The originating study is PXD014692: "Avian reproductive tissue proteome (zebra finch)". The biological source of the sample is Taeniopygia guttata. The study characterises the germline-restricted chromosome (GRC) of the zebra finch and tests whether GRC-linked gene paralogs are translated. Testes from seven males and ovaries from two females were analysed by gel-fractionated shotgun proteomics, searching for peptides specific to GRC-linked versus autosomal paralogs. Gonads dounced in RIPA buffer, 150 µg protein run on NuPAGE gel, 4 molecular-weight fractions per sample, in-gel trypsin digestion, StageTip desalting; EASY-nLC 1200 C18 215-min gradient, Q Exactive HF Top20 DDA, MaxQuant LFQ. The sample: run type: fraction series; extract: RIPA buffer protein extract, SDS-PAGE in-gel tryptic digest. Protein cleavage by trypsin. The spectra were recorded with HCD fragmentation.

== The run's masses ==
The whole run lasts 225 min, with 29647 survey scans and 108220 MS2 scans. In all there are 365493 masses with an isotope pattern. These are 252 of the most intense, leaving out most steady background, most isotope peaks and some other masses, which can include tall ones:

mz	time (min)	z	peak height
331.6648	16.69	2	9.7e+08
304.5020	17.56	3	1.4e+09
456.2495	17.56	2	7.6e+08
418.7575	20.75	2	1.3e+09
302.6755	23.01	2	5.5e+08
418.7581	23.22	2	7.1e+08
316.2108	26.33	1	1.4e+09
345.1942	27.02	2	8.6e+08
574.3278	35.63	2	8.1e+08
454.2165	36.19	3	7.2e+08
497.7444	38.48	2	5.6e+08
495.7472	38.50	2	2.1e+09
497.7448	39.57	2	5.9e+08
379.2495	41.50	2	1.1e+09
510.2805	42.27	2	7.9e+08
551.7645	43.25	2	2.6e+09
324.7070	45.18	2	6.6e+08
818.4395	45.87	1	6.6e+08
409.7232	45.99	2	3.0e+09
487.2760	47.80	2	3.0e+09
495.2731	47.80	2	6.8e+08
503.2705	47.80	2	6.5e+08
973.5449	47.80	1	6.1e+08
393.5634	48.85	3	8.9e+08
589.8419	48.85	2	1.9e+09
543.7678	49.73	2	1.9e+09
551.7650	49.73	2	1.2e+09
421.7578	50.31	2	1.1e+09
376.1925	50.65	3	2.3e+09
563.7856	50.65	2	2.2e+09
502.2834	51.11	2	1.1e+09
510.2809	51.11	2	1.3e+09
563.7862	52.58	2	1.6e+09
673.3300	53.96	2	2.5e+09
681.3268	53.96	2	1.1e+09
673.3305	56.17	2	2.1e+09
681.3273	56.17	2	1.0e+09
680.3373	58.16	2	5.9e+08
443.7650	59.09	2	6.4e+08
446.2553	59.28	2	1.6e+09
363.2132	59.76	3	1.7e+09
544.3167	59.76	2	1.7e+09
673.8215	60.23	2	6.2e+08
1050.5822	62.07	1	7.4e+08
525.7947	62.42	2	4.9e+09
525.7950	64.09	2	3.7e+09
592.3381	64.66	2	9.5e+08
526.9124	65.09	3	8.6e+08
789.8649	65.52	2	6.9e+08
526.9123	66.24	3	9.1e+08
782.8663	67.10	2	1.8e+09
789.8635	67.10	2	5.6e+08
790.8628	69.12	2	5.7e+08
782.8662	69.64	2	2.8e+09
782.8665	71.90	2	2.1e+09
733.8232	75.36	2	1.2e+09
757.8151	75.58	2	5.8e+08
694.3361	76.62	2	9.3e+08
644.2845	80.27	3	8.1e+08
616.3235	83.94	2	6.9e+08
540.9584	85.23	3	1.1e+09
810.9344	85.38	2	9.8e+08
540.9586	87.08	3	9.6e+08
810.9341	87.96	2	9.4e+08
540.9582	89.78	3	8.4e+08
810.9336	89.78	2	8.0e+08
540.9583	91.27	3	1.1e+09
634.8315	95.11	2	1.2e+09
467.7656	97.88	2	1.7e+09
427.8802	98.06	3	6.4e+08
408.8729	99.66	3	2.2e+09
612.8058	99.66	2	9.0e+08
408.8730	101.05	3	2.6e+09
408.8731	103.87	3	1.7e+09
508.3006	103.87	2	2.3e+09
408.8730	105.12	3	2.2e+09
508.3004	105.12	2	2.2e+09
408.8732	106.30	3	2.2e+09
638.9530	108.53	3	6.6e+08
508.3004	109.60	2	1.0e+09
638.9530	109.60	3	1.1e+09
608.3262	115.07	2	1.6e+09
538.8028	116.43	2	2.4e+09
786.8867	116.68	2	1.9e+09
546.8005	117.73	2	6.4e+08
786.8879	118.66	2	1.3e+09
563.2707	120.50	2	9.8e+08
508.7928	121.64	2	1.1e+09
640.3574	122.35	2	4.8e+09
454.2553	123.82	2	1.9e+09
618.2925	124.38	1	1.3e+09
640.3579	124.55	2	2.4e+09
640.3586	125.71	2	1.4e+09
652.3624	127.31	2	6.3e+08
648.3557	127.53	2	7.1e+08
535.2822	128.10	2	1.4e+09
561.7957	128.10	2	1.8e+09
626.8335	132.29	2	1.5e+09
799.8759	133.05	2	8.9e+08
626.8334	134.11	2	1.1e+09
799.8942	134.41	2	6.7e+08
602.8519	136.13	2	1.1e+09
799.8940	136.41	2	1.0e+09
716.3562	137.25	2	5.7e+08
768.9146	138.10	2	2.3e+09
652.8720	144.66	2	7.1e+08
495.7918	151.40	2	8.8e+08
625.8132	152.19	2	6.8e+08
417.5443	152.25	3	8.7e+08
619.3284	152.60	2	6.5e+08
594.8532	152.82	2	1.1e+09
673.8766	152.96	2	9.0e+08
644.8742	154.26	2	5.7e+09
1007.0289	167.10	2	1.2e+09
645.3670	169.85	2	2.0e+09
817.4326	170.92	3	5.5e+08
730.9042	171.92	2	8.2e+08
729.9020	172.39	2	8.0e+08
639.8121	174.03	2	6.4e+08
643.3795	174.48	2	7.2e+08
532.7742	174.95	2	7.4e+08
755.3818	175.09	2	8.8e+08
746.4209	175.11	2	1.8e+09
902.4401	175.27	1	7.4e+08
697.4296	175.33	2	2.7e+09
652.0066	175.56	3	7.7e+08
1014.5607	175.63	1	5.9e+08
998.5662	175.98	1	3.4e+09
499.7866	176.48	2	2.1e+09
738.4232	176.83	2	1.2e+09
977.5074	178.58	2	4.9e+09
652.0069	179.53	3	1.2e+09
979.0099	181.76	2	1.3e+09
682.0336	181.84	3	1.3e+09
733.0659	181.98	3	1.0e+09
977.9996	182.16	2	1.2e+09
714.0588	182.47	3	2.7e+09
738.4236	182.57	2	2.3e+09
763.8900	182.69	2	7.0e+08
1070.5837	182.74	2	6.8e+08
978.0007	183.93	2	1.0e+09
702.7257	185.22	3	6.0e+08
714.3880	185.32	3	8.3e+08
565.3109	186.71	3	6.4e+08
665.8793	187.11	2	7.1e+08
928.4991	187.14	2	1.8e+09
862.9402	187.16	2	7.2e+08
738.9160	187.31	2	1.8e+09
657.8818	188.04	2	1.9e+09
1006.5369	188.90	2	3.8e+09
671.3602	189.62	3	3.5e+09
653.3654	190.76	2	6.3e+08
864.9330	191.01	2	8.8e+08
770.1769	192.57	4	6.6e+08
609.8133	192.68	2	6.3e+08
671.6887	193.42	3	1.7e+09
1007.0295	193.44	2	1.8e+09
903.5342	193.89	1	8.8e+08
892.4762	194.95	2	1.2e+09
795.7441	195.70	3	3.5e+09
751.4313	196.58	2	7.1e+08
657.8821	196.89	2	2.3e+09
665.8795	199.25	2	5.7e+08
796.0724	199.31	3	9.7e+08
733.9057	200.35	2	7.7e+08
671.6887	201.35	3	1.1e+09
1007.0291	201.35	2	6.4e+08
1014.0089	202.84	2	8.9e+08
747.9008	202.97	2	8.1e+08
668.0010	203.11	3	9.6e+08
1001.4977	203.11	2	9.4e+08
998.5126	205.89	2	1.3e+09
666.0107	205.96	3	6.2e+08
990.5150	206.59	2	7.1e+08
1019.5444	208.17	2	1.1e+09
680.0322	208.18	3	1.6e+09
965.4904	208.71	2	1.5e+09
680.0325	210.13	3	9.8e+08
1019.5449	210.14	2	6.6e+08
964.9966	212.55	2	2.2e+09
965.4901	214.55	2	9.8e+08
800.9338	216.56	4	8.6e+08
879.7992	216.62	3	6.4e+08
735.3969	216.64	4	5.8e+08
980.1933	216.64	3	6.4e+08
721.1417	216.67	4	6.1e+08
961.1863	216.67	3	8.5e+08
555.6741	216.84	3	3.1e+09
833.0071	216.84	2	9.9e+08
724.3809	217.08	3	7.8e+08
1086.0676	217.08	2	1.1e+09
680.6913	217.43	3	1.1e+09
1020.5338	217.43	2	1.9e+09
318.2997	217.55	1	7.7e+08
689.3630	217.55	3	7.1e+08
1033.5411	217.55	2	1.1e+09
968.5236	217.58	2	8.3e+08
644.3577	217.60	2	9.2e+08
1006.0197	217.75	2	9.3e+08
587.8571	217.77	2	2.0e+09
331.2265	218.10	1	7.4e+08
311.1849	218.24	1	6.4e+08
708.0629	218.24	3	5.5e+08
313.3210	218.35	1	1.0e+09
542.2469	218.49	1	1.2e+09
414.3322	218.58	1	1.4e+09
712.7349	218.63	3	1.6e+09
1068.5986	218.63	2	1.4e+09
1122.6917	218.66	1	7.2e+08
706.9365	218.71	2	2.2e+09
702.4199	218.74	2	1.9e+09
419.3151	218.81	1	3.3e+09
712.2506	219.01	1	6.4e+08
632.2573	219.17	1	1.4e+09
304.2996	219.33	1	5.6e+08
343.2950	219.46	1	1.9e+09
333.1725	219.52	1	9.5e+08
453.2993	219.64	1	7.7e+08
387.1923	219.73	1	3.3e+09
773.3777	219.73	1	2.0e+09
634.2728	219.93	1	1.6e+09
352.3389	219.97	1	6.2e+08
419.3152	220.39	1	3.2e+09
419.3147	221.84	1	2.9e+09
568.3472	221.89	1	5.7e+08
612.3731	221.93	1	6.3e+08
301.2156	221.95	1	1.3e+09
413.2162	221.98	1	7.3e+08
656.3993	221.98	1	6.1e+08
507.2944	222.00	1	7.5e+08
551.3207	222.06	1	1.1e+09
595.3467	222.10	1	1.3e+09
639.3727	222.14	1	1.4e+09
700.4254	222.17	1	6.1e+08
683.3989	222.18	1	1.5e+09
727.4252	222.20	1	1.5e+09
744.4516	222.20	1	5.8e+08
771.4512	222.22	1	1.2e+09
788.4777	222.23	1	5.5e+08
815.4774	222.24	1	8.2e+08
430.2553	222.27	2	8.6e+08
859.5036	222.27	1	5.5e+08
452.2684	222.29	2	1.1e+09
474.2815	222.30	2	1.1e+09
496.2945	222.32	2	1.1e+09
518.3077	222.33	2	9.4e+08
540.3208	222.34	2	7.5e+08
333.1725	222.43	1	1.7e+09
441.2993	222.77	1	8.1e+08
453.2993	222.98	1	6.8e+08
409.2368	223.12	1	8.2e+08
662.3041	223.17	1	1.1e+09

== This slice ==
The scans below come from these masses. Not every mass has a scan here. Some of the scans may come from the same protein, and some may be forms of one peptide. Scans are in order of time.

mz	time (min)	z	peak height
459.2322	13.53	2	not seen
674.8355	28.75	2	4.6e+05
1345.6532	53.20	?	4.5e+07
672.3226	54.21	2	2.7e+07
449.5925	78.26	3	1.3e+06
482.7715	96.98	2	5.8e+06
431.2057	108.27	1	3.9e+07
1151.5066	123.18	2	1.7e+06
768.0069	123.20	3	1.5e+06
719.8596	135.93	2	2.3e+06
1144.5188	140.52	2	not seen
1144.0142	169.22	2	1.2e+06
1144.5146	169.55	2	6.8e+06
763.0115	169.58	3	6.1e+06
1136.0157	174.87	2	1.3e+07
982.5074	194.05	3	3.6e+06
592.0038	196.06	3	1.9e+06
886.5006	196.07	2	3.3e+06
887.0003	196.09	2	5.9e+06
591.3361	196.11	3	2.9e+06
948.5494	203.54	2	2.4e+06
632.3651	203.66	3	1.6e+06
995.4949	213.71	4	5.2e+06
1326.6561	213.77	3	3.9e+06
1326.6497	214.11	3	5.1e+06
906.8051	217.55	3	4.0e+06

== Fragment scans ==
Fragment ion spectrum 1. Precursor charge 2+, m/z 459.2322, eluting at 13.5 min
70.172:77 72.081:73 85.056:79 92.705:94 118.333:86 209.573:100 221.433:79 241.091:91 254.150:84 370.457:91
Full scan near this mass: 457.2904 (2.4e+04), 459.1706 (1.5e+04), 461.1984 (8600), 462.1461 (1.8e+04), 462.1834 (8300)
Explained peaks: none made
Shortlist: none found

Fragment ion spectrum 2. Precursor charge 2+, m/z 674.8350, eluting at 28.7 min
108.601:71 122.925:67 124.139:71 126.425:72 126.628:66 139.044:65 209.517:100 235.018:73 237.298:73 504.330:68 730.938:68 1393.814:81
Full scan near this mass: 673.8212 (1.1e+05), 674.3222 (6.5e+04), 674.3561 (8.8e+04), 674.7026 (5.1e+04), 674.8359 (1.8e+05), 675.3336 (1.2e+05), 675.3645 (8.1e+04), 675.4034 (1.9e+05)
Explained peaks: 504.330 y4
Shortlist:
#1 MTSYQSFMILK (confidence 50%)
From: Ubiquitin-conjugating enzyme E2 J1 (UBE2J1, A0A674H0Z7), if the peptide is right

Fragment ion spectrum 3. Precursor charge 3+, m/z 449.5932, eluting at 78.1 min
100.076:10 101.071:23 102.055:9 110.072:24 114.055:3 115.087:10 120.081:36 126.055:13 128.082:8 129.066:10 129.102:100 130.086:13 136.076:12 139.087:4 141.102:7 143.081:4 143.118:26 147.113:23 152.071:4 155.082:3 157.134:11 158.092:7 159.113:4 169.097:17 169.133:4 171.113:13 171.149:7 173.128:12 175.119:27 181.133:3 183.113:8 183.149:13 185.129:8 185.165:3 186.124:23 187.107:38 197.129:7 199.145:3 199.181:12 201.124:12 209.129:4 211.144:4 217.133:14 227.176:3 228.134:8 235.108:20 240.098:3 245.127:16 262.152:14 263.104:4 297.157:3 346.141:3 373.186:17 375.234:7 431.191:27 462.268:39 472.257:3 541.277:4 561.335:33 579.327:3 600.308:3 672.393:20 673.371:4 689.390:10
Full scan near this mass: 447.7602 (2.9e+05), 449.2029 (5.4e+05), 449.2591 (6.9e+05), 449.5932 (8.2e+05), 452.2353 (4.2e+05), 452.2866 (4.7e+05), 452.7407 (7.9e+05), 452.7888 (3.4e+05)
Explained peaks: 175.119 y1, 262.152 y2, 375.234 y3, 462.268 y4, 561.335 y5, 689.390 y6, 186.124 b2, 158.092 y1-NH3, 245.127 y2-NH3, 169.097 b2-NH3, 541.277 b5-NH3, 373.186 int. PFQ, 472.257 int. PFQV, 101.071 immonium Q, 120.081 immonium F
Shortlist:
#1 GKPFQVQVSLSR via the M+1 peak (confidence 99%)
From: Transglutaminase 4 (TGM4, A0A674HLL8)

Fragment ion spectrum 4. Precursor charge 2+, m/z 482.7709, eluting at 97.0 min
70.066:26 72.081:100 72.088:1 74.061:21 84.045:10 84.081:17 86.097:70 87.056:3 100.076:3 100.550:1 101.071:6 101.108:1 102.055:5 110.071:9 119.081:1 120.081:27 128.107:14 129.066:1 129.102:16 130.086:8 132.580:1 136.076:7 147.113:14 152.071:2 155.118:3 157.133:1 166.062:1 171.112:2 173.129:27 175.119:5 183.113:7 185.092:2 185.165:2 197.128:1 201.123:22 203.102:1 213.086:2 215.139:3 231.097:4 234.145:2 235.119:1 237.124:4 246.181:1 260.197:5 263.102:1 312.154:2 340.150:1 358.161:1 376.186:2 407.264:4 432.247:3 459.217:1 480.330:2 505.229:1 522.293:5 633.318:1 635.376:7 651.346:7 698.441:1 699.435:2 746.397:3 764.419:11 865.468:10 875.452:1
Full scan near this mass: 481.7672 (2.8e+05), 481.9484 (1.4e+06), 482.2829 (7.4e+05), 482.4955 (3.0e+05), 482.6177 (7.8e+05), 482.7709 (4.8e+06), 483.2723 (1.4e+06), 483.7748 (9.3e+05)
Explained peaks: 147.113 y1, 260.197 y2, 407.264 y3, 522.293 y4, 635.376 y5, 764.419 y6, 865.468 y7, 201.123 b2, 129.102 y1-H2O, 130.086 y1-NH3, 183.113 b2-H2O, 312.154 b3-H2O, 173.129 a2, 203.102 int. TE-CO, 213.086 int. TE-H2O, 231.097 int. TE, 263.102 int. DF, 340.150 int. EID-H2O, 358.161 int. EID, 376.186 int. IDF, 505.229 int. EIDF, 72.081 immonium V, 74.061 immonium T, 84.045 immonium E-H2O, 84.081 immonium K-NH3, 86.097 immonium L/I, 101.108 immonium K, 102.055 immonium E, 120.081 immonium F
Shortlist:
#1 VTEIDFLK (confidence 99%)
From: Transglutaminase 4 (TGM4, A0A674HLL8)

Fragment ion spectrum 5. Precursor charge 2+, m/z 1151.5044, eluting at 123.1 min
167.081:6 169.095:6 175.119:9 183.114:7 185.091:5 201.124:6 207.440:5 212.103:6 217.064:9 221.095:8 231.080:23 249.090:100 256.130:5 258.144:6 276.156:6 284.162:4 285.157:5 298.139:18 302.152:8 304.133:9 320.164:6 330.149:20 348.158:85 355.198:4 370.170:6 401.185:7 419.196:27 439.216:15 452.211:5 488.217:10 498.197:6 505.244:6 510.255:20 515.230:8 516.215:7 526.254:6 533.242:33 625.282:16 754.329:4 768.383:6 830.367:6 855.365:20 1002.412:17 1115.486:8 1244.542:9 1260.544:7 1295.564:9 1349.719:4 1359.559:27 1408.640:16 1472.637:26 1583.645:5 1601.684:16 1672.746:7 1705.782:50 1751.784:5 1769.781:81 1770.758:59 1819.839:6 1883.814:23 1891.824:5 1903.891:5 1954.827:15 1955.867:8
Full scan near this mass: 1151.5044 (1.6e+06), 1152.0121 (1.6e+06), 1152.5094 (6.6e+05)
Explained peaks: 276.156 y2, 439.216 y3, 510.255 y4, 625.282 y5, 754.329 y6, 855.365 y7, 1002.412 y8, 1115.486 y9, 1244.542 y10, 1359.559 y11, 1472.637 y12, 1601.684 y13, 1672.746 y14, 1769.781 y15, 1883.814 y16, 1954.827 y17, 249.090 b2, 348.158 b3, 419.196 b4, 533.242 b5, 830.367 b8, 258.144 y2-H2O, 1295.564 y11-CH4SO, 1408.640 y12-CH4SO, 1705.782 y15-CH4SO, 1751.784 y15-H2O, 185.091 b2-CH4SO, 231.080 b2-H2O, 284.162 b3-CH4SO, 330.149 b3-H2O, 355.198 b4-CH4SO, 401.185 b4-H2O, 515.230 b5-H2O, 516.215 b5-NH3, 221.095 a2, 320.164 a3, 505.244 a5, 183.114 int. TV-H2O, 201.124 int. TV, 212.103 int. NP, 285.157 int. VAN, 298.139 int. PAE, 526.254 int. PAELD
Shortlist:
#1 M[+15.9949]TVANPAELDELM[+15.9949]TEDAYEK (confidence 99%)
From: Glycine cleavage system H protein (GCSH, H0Z2B1)

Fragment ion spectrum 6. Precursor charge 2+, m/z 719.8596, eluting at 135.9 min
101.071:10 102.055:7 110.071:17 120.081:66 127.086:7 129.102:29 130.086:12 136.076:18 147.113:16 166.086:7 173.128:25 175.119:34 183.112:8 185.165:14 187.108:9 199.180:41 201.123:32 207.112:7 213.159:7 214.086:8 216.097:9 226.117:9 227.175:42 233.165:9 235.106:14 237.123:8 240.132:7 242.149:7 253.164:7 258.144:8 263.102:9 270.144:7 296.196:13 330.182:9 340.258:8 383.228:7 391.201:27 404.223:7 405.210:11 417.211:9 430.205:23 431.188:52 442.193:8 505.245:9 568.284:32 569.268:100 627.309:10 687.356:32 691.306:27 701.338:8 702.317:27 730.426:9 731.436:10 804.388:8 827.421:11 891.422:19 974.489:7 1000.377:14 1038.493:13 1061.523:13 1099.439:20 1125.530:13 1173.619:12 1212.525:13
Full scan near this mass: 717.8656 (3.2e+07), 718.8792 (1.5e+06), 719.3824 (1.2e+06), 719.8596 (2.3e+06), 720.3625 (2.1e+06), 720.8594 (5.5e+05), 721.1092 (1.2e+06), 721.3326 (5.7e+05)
Explained peaks: 147.113 y1, 391.201 y3, 505.245 y4, 691.306 y6, 804.388 y7, 891.422 y8, 1038.493 y9, 1125.530 y10, 201.123 b2, 129.102 y1-H2O, 130.086 y1-NH3, 627.309 y6-CH4SO, 827.421 y8-CH4SO, 974.489 y9-CH4SO, 1061.523 y10-CH4SO, 183.112 b2-H2O, 296.196 b3-H2O, 383.228 b4-H2O, 173.128 a2, 240.132 int. SIG-H2O, 258.144 int. SIG, 405.210 int. FSIG, 102.055 immonium E, 120.081 immonium F
Shortlist:
#1 LSLSFSIGENPM[+15.9949]K (confidence 90%)
From: Transglutaminase 4 (TGM4, A0A674HLL8)

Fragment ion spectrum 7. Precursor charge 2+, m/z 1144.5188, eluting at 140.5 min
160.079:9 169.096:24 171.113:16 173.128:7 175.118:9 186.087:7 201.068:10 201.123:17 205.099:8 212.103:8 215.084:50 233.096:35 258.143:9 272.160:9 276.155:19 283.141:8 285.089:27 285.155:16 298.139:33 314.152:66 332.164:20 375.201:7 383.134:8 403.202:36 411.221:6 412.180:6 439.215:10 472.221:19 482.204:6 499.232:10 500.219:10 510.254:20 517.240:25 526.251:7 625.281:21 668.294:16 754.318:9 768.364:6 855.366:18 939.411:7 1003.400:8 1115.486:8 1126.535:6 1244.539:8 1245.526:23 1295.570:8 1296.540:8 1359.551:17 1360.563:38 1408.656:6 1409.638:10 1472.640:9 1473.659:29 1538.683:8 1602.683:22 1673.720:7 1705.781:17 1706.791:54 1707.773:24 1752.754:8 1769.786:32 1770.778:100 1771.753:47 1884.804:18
Explained peaks: 276.155 y2, 439.215 y3, 510.254 y4, 625.281 y5, 754.318 y6, 855.366 y7, 1115.486 y9, 1244.539 y10, 1359.551 y11, 1472.640 y12, 1769.786 y15, 233.096 b2, 332.164 b3, 403.202 b4, 517.240 b5, 258.143 y2-H2O, 1705.781 y15-CH4SO, 1752.754 y15-NH3, 215.084 b2-H2O, 314.152 b3-H2O, 499.232 b5-H2O, 500.219 b5-NH3, 668.294 b7-NH3, 205.099 a2, 375.201 a4, 272.160 int. TVA, 283.141 int. ANP, 285.155 int. VAN, 298.139 int. PAE, 411.221 int. PAEL, 412.180 int. NPAE, 526.251 int. PAELD, 1360.563 y11 13C, 1706.791 y15-CH4SO 13C, 1770.778 y15 13C
Shortlist:
#1 MTVANPAELDELM[+15.9949]TEDAYEK via the M+2 peak (confidence 99%)
From: Glycine cleavage system H protein (GCSH, H0Z2B1)

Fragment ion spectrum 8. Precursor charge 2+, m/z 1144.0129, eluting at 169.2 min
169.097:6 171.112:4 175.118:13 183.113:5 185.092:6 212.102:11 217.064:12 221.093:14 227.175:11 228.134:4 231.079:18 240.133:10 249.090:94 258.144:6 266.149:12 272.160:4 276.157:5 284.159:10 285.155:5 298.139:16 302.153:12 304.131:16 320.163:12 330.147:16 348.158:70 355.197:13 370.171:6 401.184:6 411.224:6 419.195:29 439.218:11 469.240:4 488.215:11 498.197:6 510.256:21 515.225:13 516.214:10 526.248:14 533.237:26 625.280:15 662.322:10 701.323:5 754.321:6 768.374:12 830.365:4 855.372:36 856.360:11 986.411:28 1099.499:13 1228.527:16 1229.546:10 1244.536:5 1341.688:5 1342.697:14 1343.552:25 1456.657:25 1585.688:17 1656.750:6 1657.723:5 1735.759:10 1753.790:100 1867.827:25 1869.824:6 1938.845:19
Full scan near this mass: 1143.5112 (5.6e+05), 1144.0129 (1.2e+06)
Explained peaks: 276.157 y2, 439.218 y3, 510.256 y4, 625.280 y5, 754.321 y6, 855.372 y7, 986.411 y8, 1099.499 y9, 1228.527 y10, 1343.552 y11, 1456.657 y12, 1585.688 y13, 1656.750 y14, 1753.790 y15, 1867.827 y16, 1938.845 y17, 249.090 b2, 348.158 b3, 419.195 b4, 533.237 b5, 701.323 b7, 830.365 b8, 258.144 y2-H2O, 1735.759 y15-H2O, 185.092 b2-CH4SO, 231.079 b2-H2O, 284.159 b3-CH4SO, 330.147 b3-H2O, 355.197 b4-CH4SO, 401.184 b4-H2O, 469.240 b5-CH4SO, 515.225 b5-H2O, 516.214 b5-NH3, 221.093 a2, 320.163 a3, 169.097 int. PA, 171.112 int. VA, 212.102 int. NP, 272.160 int. TVA, 285.155 int. VAN, 298.139 int. PAE, 411.224 int. PAEL, 526.248 int. PAELD
Shortlist:
#1 M[+15.9949]TVANPAELDELMTEDAYEK via the M+1 peak (confidence 99%)
From: Glycine cleavage system H protein (GCSH, H0Z2B1)

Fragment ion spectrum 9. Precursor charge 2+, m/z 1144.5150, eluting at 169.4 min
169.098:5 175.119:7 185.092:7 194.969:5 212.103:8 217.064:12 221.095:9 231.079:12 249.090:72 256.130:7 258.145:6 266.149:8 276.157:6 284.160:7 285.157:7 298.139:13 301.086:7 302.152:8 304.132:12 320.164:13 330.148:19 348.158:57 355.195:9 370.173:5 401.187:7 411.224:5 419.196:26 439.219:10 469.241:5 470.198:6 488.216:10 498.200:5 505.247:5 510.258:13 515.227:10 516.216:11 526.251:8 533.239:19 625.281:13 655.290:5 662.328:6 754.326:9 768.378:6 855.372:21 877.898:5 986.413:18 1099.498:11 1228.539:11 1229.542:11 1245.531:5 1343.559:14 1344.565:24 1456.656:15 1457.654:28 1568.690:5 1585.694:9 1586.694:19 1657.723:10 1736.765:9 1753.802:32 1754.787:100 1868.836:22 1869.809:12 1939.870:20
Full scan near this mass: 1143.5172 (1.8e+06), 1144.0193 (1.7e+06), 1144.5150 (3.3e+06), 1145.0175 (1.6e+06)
Explained peaks: 276.157 y2, 439.219 y3, 510.258 y4, 625.281 y5, 754.326 y6, 855.372 y7, 986.413 y8, 1099.498 y9, 1228.539 y10, 1343.559 y11, 1456.656 y12, 1585.694 y13, 249.090 b2, 348.158 b3, 419.196 b4, 533.239 b5, 258.145 y2-H2O, 1736.765 y15-NH3, 185.092 b2-CH4SO, 231.079 b2-H2O, 284.160 b3-CH4SO, 330.148 b3-H2O, 355.195 b4-CH4SO, 401.187 b4-H2O, 469.241 b5-CH4SO, 515.227 b5-H2O, 516.216 b5-NH3, 221.095 a2, 320.164 a3, 505.247 a5, 169.098 int. PA, 212.103 int. NP, 285.157 int. VAN, 298.139 int. PAE, 411.224 int. PAEL, 526.251 int. PAELD, 655.290 int. PAELDE, 1229.542 y10 13C, 1344.565 y11 13C, 1457.654 y12 13C, 1586.694 y13 13C
Shortlist:
#1 M[+15.9949]TVANPAELDELMTEDAYEK via the M+2 peak (confidence 99%)
From: Glycine cleavage system H protein (GCSH, H0Z2B1)

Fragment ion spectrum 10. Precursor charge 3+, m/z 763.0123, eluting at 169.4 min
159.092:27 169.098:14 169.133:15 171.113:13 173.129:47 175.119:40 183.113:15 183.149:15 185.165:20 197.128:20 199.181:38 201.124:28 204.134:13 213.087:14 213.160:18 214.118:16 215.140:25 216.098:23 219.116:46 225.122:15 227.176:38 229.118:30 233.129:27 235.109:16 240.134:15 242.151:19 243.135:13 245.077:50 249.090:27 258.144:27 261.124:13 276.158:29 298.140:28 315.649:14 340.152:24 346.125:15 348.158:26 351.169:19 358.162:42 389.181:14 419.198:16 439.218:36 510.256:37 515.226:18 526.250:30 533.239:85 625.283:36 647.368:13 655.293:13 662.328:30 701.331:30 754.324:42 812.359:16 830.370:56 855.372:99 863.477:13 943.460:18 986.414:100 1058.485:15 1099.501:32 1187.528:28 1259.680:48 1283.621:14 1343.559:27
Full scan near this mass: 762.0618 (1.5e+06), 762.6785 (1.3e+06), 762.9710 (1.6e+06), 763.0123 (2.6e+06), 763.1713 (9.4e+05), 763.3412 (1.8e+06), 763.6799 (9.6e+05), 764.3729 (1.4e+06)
Explained peaks: 276.158 y2, 439.218 y3, 510.256 y4, 625.283 y5, 754.324 y6, 855.372 y7, 986.414 y8, 1099.501 y9, 1343.559 y11, 249.090 b2, 348.158 b3, 419.198 b4, 533.239 b5, 701.331 b7, 830.370 b8, 943.460 b9, 1058.485 b10, 1187.528 b11, 258.144 y2-H2O, 515.226 b5-H2O, 812.359 b8-H2O, 169.098 int. PA, 171.113 int. VA, 173.129 int. TV-CO, 183.113 int. TV-H2O, 201.124 int. TV, 215.140 int. EL-CO, 225.122 int. EL-H2O, 229.118 int. LD, 235.109 int. AY, 243.135 int. EL, 245.077 int. DE, 298.140 int. PAE, 340.152 int. ELD-H2O, 346.125 int. TED, 358.162 int. ELD, 526.250 int. PAELD, 655.293 int. PAELDE
Shortlist:
#1 M[+15.9949]TVANPAELDELMTEDAYEK via the M+1 peak (confidence 99%)
From: Glycine cleavage system H protein (GCSH, H0Z2B1)

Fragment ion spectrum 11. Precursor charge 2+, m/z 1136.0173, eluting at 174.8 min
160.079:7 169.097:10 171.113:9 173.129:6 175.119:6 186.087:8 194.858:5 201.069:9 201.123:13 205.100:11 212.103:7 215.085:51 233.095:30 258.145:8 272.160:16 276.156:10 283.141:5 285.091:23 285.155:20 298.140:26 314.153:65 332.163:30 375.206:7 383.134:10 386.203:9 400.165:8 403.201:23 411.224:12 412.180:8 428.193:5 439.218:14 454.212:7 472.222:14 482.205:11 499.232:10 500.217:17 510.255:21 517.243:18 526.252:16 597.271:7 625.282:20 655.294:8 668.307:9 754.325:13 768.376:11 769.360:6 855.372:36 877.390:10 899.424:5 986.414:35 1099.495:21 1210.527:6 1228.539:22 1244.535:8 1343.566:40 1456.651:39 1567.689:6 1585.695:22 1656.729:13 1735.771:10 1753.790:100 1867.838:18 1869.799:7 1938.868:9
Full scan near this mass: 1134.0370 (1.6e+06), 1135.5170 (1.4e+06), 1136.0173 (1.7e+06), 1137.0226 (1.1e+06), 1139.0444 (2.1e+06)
Explained peaks: 276.156 y2, 439.218 y3, 510.255 y4, 625.282 y5, 754.325 y6, 855.372 y7, 986.414 y8, 1099.495 y9, 1228.539 y10, 1343.566 y11, 1456.651 y12, 1585.695 y13, 1656.729 y14, 1753.790 y15, 877.390 y15++, 1867.838 y16, 1938.868 y17, 233.095 b2, 332.163 b3, 403.201 b4, 517.243 b5, 258.145 y2-H2O, 1210.527 y10-H2O, 1567.689 y13-H2O, 1735.771 y15-H2O, 215.085 b2-H2O, 314.153 b3-H2O, 499.232 b5-H2O, 500.217 b5-NH3, 597.271 b6-NH3, 668.307 b7-NH3, 205.100 a2, 375.206 a4, 169.097 int. PA, 171.113 int. VA, 173.129 int. TV-CO, 186.087 int. AN, 201.123 int. TV, 212.103 int. NP, 272.160 int. TVA, 283.141 int. ANP, 285.155 int. VAN, 298.140 int. PAE, 386.203 int. TVAN, 411.224 int. PAEL, 412.180 int. NPAE, 526.252 int. PAELD, 655.294 int. PAELDE
Shortlist:
#1 MTVANPAELDELMTEDAYEK via the M+1 peak (confidence 99%)
From: Glycine cleavage system H protein (GCSH, H0Z2B1)

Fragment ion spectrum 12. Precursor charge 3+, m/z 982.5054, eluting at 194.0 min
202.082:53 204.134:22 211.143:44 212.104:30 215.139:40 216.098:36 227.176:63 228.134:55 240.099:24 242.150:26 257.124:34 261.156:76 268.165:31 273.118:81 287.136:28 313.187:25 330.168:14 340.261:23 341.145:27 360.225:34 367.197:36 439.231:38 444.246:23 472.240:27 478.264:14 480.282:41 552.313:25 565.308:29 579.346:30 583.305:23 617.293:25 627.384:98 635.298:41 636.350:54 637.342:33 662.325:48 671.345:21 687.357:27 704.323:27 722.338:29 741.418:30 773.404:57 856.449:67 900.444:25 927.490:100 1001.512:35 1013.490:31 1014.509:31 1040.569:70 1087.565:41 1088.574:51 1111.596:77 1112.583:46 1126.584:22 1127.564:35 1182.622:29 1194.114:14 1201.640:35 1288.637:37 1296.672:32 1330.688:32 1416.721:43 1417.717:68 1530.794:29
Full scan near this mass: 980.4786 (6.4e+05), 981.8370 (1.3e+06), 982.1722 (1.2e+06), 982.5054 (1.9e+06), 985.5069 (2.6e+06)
Explained peaks: 261.156 y2, 360.225 y3, 627.384 y6, 741.418 y7, 856.449 y8, 927.490 y9, 1040.569 y10, 1111.596 y11, 1296.672 y13, 472.240 b5, 635.298 b6, 722.338 b7, 583.305 y12-NH3++, 212.104 b3-H2O, 341.145 b4-H2O, 617.293 b6-H2O, 704.323 b7-H2O, 1001.512 b10-H2O, 444.246 a5, 257.124 int. NAA, 268.165 int. PGL, 330.168 int. SEL
Shortlist:
#1 AASELYSPLSGEVTEINAALADNPGLVNK via the M+2 peak (confidence 90%)
From: Glycine cleavage system H protein (GCSH, H0Z2B1)

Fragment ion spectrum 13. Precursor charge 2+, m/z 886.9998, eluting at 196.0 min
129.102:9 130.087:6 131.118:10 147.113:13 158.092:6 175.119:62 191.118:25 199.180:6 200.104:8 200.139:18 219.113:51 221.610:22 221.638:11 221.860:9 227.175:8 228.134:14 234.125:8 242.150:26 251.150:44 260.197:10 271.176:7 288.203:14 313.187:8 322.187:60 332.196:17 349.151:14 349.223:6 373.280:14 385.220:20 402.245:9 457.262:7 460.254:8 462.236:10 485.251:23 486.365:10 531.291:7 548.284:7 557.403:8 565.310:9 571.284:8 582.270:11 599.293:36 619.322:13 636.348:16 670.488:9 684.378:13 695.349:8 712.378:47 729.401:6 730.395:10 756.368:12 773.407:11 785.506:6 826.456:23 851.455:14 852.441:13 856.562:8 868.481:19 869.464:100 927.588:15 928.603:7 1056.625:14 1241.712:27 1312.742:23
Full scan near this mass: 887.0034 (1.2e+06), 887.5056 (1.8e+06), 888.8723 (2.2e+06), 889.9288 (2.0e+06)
Explained peaks: 147.113 y1, 260.197 y2, 373.280 y3, 486.365 y4, 557.403 y5, 670.488 y6, 785.506 y7, 927.588 y9, 1056.625 y10, 1241.712 y12, 1312.742 y13, 219.113 b2, 332.196 b3, 460.254 b4, 531.291 b5, 129.102 y1-H2O, 130.087 y1-NH3, 571.284 b6-NH3, 191.118 a2, 313.187 int. LQA
Shortlist:
#1 AFLQAGQEAADLAILLK via the M+1 peak (confidence 99%)
From: Dynactin subunit 1 (DCTN1, A0A674GZU0)

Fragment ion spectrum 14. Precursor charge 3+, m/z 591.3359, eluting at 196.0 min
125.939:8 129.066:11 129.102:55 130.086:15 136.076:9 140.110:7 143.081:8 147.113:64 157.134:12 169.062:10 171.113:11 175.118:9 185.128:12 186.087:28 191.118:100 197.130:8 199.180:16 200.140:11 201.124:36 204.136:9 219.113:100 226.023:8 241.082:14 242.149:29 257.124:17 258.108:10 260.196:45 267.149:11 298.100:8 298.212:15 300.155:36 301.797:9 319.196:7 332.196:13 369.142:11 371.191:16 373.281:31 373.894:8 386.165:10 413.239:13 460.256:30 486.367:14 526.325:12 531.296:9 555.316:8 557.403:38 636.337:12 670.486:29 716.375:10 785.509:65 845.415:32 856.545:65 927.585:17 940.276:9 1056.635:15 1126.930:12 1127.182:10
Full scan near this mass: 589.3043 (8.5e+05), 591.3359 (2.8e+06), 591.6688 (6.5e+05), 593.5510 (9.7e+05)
Explained peaks: 147.113 y1, 260.196 y2, 373.281 y3, 486.367 y4, 557.403 y5, 670.486 y6, 785.509 y7, 856.545 y8, 927.585 y9, 1056.635 y10, 219.113 b2, 332.196 b3, 460.256 b4, 531.296 b5, 716.375 b7, 845.415 b8, 129.102 y1-H2O, 130.086 y1-NH3, 191.118 a2, 129.066 int. AG, 143.081 int. AA, 157.134 int. LA-CO, 185.128 int. LA, 186.087 int. GQ, 242.149 int. LQ, 257.124 int. QAG, 258.108 int. QE, 298.212 int. LAI, 300.155 int. ADL, 371.191 int. AADL, 386.165 int. AGQE, 413.239 int. DLAI
Shortlist:
#1 AFLQAGQEAADLAILLK (confidence 99%)
From: Dynactin subunit 1 (DCTN1, A0A674GZU0)

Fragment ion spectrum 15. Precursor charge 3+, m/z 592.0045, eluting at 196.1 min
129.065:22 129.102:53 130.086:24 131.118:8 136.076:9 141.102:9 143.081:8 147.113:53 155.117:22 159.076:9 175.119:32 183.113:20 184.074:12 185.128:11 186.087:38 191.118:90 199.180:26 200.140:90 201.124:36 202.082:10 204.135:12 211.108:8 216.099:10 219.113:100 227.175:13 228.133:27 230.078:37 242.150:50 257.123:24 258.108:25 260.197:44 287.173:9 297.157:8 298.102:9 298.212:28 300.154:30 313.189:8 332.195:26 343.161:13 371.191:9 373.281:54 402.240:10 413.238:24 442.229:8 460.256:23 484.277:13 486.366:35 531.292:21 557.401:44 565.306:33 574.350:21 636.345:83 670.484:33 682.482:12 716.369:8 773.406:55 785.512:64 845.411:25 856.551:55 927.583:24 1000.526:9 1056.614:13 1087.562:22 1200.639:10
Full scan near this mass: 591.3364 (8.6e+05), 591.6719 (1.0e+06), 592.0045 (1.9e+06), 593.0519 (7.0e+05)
Explained peaks: 147.113 y1, 260.197 y2, 373.281 y3, 486.366 y4, 557.401 y5, 670.484 y6, 785.512 y7, 856.551 y8, 927.583 y9, 1056.614 y10, 219.113 b2, 332.195 b3, 460.256 b4, 531.292 b5, 716.369 b7, 845.411 b8, 129.102 y1-H2O, 130.086 y1-NH3, 191.118 a2, 129.065 int. AG, 143.081 int. AA, 185.128 int. LA, 186.087 int. GQ, 199.180 int. IL-CO, 227.175 int. IL, 242.150 int. LQ, 257.123 int. QAG, 258.108 int. QE, 298.212 int. LAI, 300.154 int. ADL, 313.189 int. LQA, 371.191 int. AADL, 413.238 int. DLAI
Shortlist:
#1 AFLQAGQEAADLAILLK via the M+2 peak (confidence 99%)
From: Dynactin subunit 1 (DCTN1, A0A674GZU0)

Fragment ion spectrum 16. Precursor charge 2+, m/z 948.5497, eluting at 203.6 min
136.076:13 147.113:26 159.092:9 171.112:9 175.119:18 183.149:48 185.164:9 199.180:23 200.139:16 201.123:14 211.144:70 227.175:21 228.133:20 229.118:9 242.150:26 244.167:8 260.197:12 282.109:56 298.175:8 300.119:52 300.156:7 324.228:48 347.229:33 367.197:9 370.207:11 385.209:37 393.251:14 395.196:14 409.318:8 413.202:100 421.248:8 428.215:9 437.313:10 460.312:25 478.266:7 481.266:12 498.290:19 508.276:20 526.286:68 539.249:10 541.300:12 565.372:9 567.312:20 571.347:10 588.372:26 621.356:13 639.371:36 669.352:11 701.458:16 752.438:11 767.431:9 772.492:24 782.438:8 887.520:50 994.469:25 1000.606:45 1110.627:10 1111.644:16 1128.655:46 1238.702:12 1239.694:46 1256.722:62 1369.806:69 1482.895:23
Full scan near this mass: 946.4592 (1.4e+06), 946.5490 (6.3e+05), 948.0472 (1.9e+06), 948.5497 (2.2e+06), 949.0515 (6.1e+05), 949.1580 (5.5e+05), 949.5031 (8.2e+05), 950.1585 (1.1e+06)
Explained peaks: 147.113 y1, 260.197 y2, 347.229 y3, 460.312 y4, 588.372 y5, 701.458 y6, 772.492 y7, 887.520 y8, 1000.606 y9, 1128.655 y10, 1256.722 y11, 1369.806 y12, 1482.895 y13, 300.119 b3, 413.202 b4, 526.286 b5, 639.371 b6, 767.431 b7, 571.347 y5-NH3, 1111.644 y10-NH3, 1238.702 y11-H2O, 1239.694 y11-NH3, 282.109 b3-H2O, 395.196 b4-H2O, 508.276 b5-H2O, 621.356 b6-H2O, 385.209 a4, 498.290 a5, 183.149 int. PL-CO, 199.180 int. LL-CO, 201.123 int. LS, 211.144 int. PL, 227.175 int. LL, 229.118 int. ID, 242.150 int. LQ, 298.175 int. SPL, 300.156 int. IDA, 324.228 int. PLL, 370.207 int. LQQ, 428.215 int. QIDA, 437.313 int. PLLL, 565.372 int. PLLLQ
Shortlist:
#1 DSPLLLQQIDALQLSLK via the M+1 peak (confidence 99%)
From: Dynactin subunit 1 (DCTN1, A0A674GZU0)

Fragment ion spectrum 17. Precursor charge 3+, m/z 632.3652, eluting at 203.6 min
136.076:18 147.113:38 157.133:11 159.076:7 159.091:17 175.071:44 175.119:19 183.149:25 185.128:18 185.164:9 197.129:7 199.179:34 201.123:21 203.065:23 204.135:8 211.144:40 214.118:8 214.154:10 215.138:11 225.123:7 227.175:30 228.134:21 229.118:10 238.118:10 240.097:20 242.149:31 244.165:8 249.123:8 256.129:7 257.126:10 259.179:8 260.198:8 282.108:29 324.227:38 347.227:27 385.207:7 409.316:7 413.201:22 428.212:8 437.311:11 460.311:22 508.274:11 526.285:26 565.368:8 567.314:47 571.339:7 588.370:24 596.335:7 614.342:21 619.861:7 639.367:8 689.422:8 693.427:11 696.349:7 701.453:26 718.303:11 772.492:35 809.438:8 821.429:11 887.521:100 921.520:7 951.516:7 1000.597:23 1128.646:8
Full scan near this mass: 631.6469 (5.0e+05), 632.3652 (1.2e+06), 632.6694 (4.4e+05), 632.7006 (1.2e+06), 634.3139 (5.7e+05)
Explained peaks: 147.113 y1, 260.198 y2, 347.227 y3, 460.311 y4, 588.370 y5, 701.453 y6, 772.492 y7, 887.521 y8, 1000.597 y9, 1128.646 y10, 203.065 b2, 413.201 b4, 526.285 b5, 639.367 b6, 571.339 y5-NH3, 619.861 y11-H2O++, 282.108 b3-H2O, 508.274 b5-H2O, 175.071 a2, 385.207 a4, 157.133 int. AL-CO, 183.149 int. PL-CO, 185.128 int. AL, 199.179 int. LL-CO, 201.123 int. LS, 211.144 int. PL, 214.154 int. LQ-CO, 227.175 int. LL, 229.118 int. ID, 242.149 int. LQ, 257.126 int. QQ, 324.227 int. PLL, 428.212 int. QIDA, 437.311 int. PLLL, 565.368 int. PLLLQ, 693.427 int. PLLLQQ
Shortlist:
#1 DSPLLLQQIDALQLSLK (confidence 99%)
From: Dynactin subunit 1 (DCTN1, A0A674GZU0)

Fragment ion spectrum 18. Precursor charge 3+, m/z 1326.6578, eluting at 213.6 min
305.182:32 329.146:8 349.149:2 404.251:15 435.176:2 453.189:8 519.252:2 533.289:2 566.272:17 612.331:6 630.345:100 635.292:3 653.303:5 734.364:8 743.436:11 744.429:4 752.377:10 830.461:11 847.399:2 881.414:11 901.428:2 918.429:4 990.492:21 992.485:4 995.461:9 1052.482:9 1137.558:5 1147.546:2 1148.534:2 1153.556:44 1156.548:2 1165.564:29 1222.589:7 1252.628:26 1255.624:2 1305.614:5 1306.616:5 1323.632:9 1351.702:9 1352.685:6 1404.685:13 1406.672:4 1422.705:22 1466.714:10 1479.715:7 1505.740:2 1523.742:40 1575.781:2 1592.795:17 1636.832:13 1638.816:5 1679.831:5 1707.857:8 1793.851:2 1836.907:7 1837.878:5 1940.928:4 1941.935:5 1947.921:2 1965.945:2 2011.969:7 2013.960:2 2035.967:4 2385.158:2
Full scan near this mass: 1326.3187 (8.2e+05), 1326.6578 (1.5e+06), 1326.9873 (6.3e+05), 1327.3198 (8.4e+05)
Explained peaks: 305.182 y3, 404.251 y4, 533.289 y5, 630.345 y6, 743.436 y7, 830.461 y8, 990.492 y9, 1153.556 y10, 1252.628 y11, 1351.702 y12, 1466.714 y13, 1523.742 y14, 1636.832 y15, 1707.857 y16, 1836.907 y17, 2035.967 y19, 453.189 b3, 566.272 b4, 653.303 b5, 752.377 b6, 881.414 b7, 995.461 b8, 1052.482 b9, 1165.564 b10, 1222.589 b11, 1323.632 b12, 1422.705 b13, 1479.715 b14, 1592.795 b15, 1679.831 b16, 1940.928 b18, 2011.969 b19, 1255.624 b24++, 612.331 y6-H2O, 1505.740 y14-H2O, 1947.921 y18-NH3, 435.176 b3-H2O, 635.292 b5-H2O, 734.364 b6-H2O, 1147.546 b10-H2O, 1148.534 b10-NH3, 1305.614 b12-H2O, 1306.616 b12-NH3, 1404.685 b13-H2O, 1575.781 b15-NH3, 329.146 int. AQE, 349.149 int. SNF, 1941.935 b18 13C
Shortlist:
#1 HEWISVENGIGTVGISNFAQEALGDVVYC[+57.0215]SLPEVGTK via the M+2 peak (confidence 90%)
#2 HEWISVENGIGTVGISNFAQ[+0.9840]EALGDVVYC[+57.0215]SLPEVGTK via the M+1 peak (confidence 5%)
Deamidation and a 13C precursor both add about 1 Da.
From: Glycine cleavage system H protein (GCSH, H0Z2B1)

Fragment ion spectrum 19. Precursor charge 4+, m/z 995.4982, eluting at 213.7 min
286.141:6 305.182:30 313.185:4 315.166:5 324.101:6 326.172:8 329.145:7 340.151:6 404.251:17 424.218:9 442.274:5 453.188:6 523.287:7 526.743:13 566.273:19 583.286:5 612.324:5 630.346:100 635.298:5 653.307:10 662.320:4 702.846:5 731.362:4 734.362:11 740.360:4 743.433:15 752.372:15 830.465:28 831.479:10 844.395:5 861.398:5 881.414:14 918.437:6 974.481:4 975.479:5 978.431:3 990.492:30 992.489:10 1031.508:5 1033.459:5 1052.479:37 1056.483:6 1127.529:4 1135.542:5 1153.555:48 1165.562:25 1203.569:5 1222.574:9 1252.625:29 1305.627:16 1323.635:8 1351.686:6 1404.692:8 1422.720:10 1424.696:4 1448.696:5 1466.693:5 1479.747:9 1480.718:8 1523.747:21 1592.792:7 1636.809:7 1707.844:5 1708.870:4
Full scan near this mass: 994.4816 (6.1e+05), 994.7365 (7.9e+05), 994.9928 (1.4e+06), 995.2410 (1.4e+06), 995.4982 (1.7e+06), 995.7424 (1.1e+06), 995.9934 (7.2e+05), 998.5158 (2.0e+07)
Explained peaks: 305.182 y3, 404.251 y4, 630.346 y6, 743.433 y7, 830.465 y8, 990.492 y9, 1153.555 y10, 1252.625 y11, 1351.686 y12, 1523.747 y14, 1636.809 y15, 1707.844 y16, 453.188 b3, 566.273 b4, 653.307 b5, 752.372 b6, 881.414 b7, 1052.479 b9, 526.743 b9++, 1165.562 b10, 583.286 b10++, 1222.574 b11, 1323.635 b12, 662.320 b12++, 740.360 b14++, 1592.792 b15, 1135.542 y10-H2O, 1448.696 y13-H2O, 974.481 y18-NH3++, 635.298 b5-H2O, 734.362 b6-H2O, 978.431 b8-NH3, 1305.627 b12-H2O, 1404.692 b13-H2O, 702.846 b13-H2O++, 731.362 b14-H2O++, 286.141 int. LGD, 315.166 int. ISN, 324.101 int. YC[+57.0215], 326.172 int. PEV, 329.145 int. AQE
Shortlist:
#1 HEWISVENGIGTVGISNFAQEALGDVVYC[+57.0215]SLPEVGTK via the M+3 peak (confidence 90%)
#2 HEWISVENGIGTVGISN[+0.9840]FAQEALGDVVYC[+57.0215]SLPEVGTK via the M+2 peak (confidence 10%)
Deamidation and a 13C precursor both add about 1 Da.
From: Glycine cleavage system H protein (GCSH, H0Z2B1)

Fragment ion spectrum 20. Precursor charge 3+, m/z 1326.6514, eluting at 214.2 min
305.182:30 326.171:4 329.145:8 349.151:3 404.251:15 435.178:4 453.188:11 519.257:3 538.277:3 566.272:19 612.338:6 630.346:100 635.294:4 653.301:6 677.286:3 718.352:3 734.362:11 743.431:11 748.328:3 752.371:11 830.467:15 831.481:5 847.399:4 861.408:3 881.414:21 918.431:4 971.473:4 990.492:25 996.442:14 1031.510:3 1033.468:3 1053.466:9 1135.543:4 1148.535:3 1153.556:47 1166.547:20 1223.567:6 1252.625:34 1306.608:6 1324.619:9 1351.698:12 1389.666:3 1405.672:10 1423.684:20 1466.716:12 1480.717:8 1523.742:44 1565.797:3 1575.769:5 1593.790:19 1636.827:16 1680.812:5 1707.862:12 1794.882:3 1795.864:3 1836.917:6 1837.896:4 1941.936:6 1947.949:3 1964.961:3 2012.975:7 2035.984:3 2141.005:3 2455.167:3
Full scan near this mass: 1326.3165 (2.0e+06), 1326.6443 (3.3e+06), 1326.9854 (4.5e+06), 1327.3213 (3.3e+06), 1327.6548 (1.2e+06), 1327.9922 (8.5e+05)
Explained peaks: 305.182 y3, 404.251 y4, 630.346 y6, 743.431 y7, 830.467 y8, 990.492 y9, 1153.556 y10, 1252.625 y11, 1351.698 y12, 1466.716 y13, 1523.742 y14, 1636.827 y15, 1707.862 y16, 1836.917 y17, 1964.961 y18, 2035.984 y19, 453.188 b3, 566.272 b4, 653.301 b5, 752.371 b6, 881.414 b7, 996.442 b8, 1053.466 b9, 1166.547 b10, 1223.567 b11, 1324.619 b12, 1423.684 b13, 1480.717 b14, 1593.790 b15, 1680.812 b16, 1794.882 b17, 1941.936 b18, 971.473 b18++, 2012.975 b19, 1135.543 b21++, 612.338 y6-H2O, 1947.949 y18-NH3, 435.178 b3-H2O, 635.294 b5-H2O, 734.362 b6-H2O, 1148.535 b10-H2O, 1306.608 b12-H2O, 1405.672 b13-H2O, 1575.769 b15-H2O, 538.277 a4, 1565.797 a15, 326.171 int. PEV, 329.145 int. AQE, 349.151 int. SNF
Shortlist:
#1 HEWISVEN[+0.9840]GIGTVGISNFAQEALGDVVYC[+57.0215]SLPEVGTK via the M+1 peak (confidence 90%)
From: Glycine cleavage system H protein (GCSH, H0Z2B1)

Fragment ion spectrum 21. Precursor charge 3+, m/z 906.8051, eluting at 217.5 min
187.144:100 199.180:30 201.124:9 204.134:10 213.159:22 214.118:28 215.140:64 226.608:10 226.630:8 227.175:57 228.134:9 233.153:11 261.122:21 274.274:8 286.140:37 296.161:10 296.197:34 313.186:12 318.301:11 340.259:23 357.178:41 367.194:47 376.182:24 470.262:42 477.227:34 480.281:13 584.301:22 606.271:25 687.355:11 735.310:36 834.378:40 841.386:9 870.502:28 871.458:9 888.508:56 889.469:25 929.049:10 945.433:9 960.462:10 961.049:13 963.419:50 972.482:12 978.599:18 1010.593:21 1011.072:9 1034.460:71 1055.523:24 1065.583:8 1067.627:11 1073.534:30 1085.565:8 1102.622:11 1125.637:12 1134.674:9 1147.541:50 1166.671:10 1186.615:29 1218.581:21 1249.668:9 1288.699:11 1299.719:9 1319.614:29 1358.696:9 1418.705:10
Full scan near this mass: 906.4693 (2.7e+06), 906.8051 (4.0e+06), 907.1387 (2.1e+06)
Explained peaks: 376.182 y3, 477.227 y4, 606.271 y5, 735.310 y6, 834.378 y7, 963.419 y8, 1034.460 y9, 1147.541 y10, 1218.581 y11, 1319.614 y12, 1418.705 y13, 215.140 b2, 960.462 b9, 1073.534 b10, 1186.615 b11, 1299.719 b12, 470.262 b5-H2O, 1055.523 b10-H2O, 187.144 a2, 199.180 int. LI-CO, 201.124 int. LS, 213.159 int. VL, 227.175 int. LI, 340.259 int. LIL
Shortlist:
#1 TLSSVEDEVLILVTAIAEVEETNDK via the M+1 peak (confidence 99%)
From: Transglutaminase 4 (TGM4, A0A674HLL8)

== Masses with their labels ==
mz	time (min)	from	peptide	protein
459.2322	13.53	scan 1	unknown	-
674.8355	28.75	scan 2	MTSYQSFMILK (uncertain)	UBE2J1, if the peptide is right
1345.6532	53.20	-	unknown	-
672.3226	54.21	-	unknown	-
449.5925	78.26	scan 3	GKPFQVQVSLSR via the M+1 peak	TGM4
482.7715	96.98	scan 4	VTEIDFLK	TGM4
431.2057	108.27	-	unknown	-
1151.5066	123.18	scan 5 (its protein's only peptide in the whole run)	M[+15.9949]TVANPAELDELM[+15.9949]TEDAYEK	GCSH (rests on one peptide)
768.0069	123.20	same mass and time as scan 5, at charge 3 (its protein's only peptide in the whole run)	M[+15.9949]TVANPAELDELM[+15.9949]TEDAYEK	GCSH (rests on one peptide)
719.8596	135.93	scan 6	LSLSFSIGENPM[+15.9949]K	TGM4
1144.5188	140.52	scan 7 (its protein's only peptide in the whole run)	MTVANPAELDELM[+15.9949]TEDAYEK via the M+2 peak	GCSH (rests on one peptide)
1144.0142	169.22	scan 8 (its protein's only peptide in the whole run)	M[+15.9949]TVANPAELDELMTEDAYEK via the M+1 peak	GCSH (rests on one peptide)
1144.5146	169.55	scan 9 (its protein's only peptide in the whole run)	M[+15.9949]TVANPAELDELMTEDAYEK via the M+2 peak	GCSH (rests on one peptide)
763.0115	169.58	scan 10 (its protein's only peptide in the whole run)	M[+15.9949]TVANPAELDELMTEDAYEK via the M+1 peak	GCSH (rests on one peptide)
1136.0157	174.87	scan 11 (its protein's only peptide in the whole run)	MTVANPAELDELMTEDAYEK via the M+1 peak	GCSH (rests on one peptide)
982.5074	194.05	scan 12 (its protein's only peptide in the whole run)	AASELYSPLSGEVTEINAALADNPGLVNK via the M+2 peak	GCSH (rests on one peptide)
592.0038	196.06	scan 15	AFLQAGQEAADLAILLK via the M+2 peak	DCTN1
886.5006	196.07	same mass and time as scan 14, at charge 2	AFLQAGQEAADLAILLK	DCTN1
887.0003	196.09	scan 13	AFLQAGQEAADLAILLK via the M+1 peak	DCTN1
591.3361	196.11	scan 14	AFLQAGQEAADLAILLK	DCTN1
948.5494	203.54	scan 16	DSPLLLQQIDALQLSLK via the M+1 peak	DCTN1
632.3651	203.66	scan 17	DSPLLLQQIDALQLSLK	DCTN1
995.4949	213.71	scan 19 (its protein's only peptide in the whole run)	HEWISVENGIGTVGISNFAQEALGDVVYC[+57.0215]SLPEVGTK via the M+3 peak	GCSH (rests on one peptide)
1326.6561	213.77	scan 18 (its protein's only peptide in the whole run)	HEWISVENGIGTVGISNFAQEALGDVVYC[+57.0215]SLPEVGTK via the M+2 peak	GCSH (rests on one peptide)
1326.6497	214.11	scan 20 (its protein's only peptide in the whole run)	HEWISVEN[+0.9840]GIGTVGISNFAQEALGDVVYC[+57.0215]SLPEVGTK via the M+1 peak	GCSH (rests on one peptide)
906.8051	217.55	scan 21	TLSSVEDEVLILVTAIAEVEETNDK via the M+1 peak	TGM4

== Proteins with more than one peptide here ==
- Scans 3, 4, 6 and 21: 4 peptides of Transglutaminase 4 (TGM4, A0A674HLL8). These scans cover residues 39-46, 68-79, 87-99 and 602-626 of its 735 residues.
- Scans 5, 7, 8, 9, 10, 11, 12, 18, 19 and 20: 3 peptides of Glycine cleavage system H protein (GCSH, H0Z2B1). These scans cover residues 67-103, 118-146 and 157-176 of its 183 residues.
- Scans 13, 14, 15, 16 and 17: 2 peptides of Dynactin subunit 1 (DCTN1, A0A674GZU0). These scans cover residues 769-785 and 1084-1100 of its 1268 residues.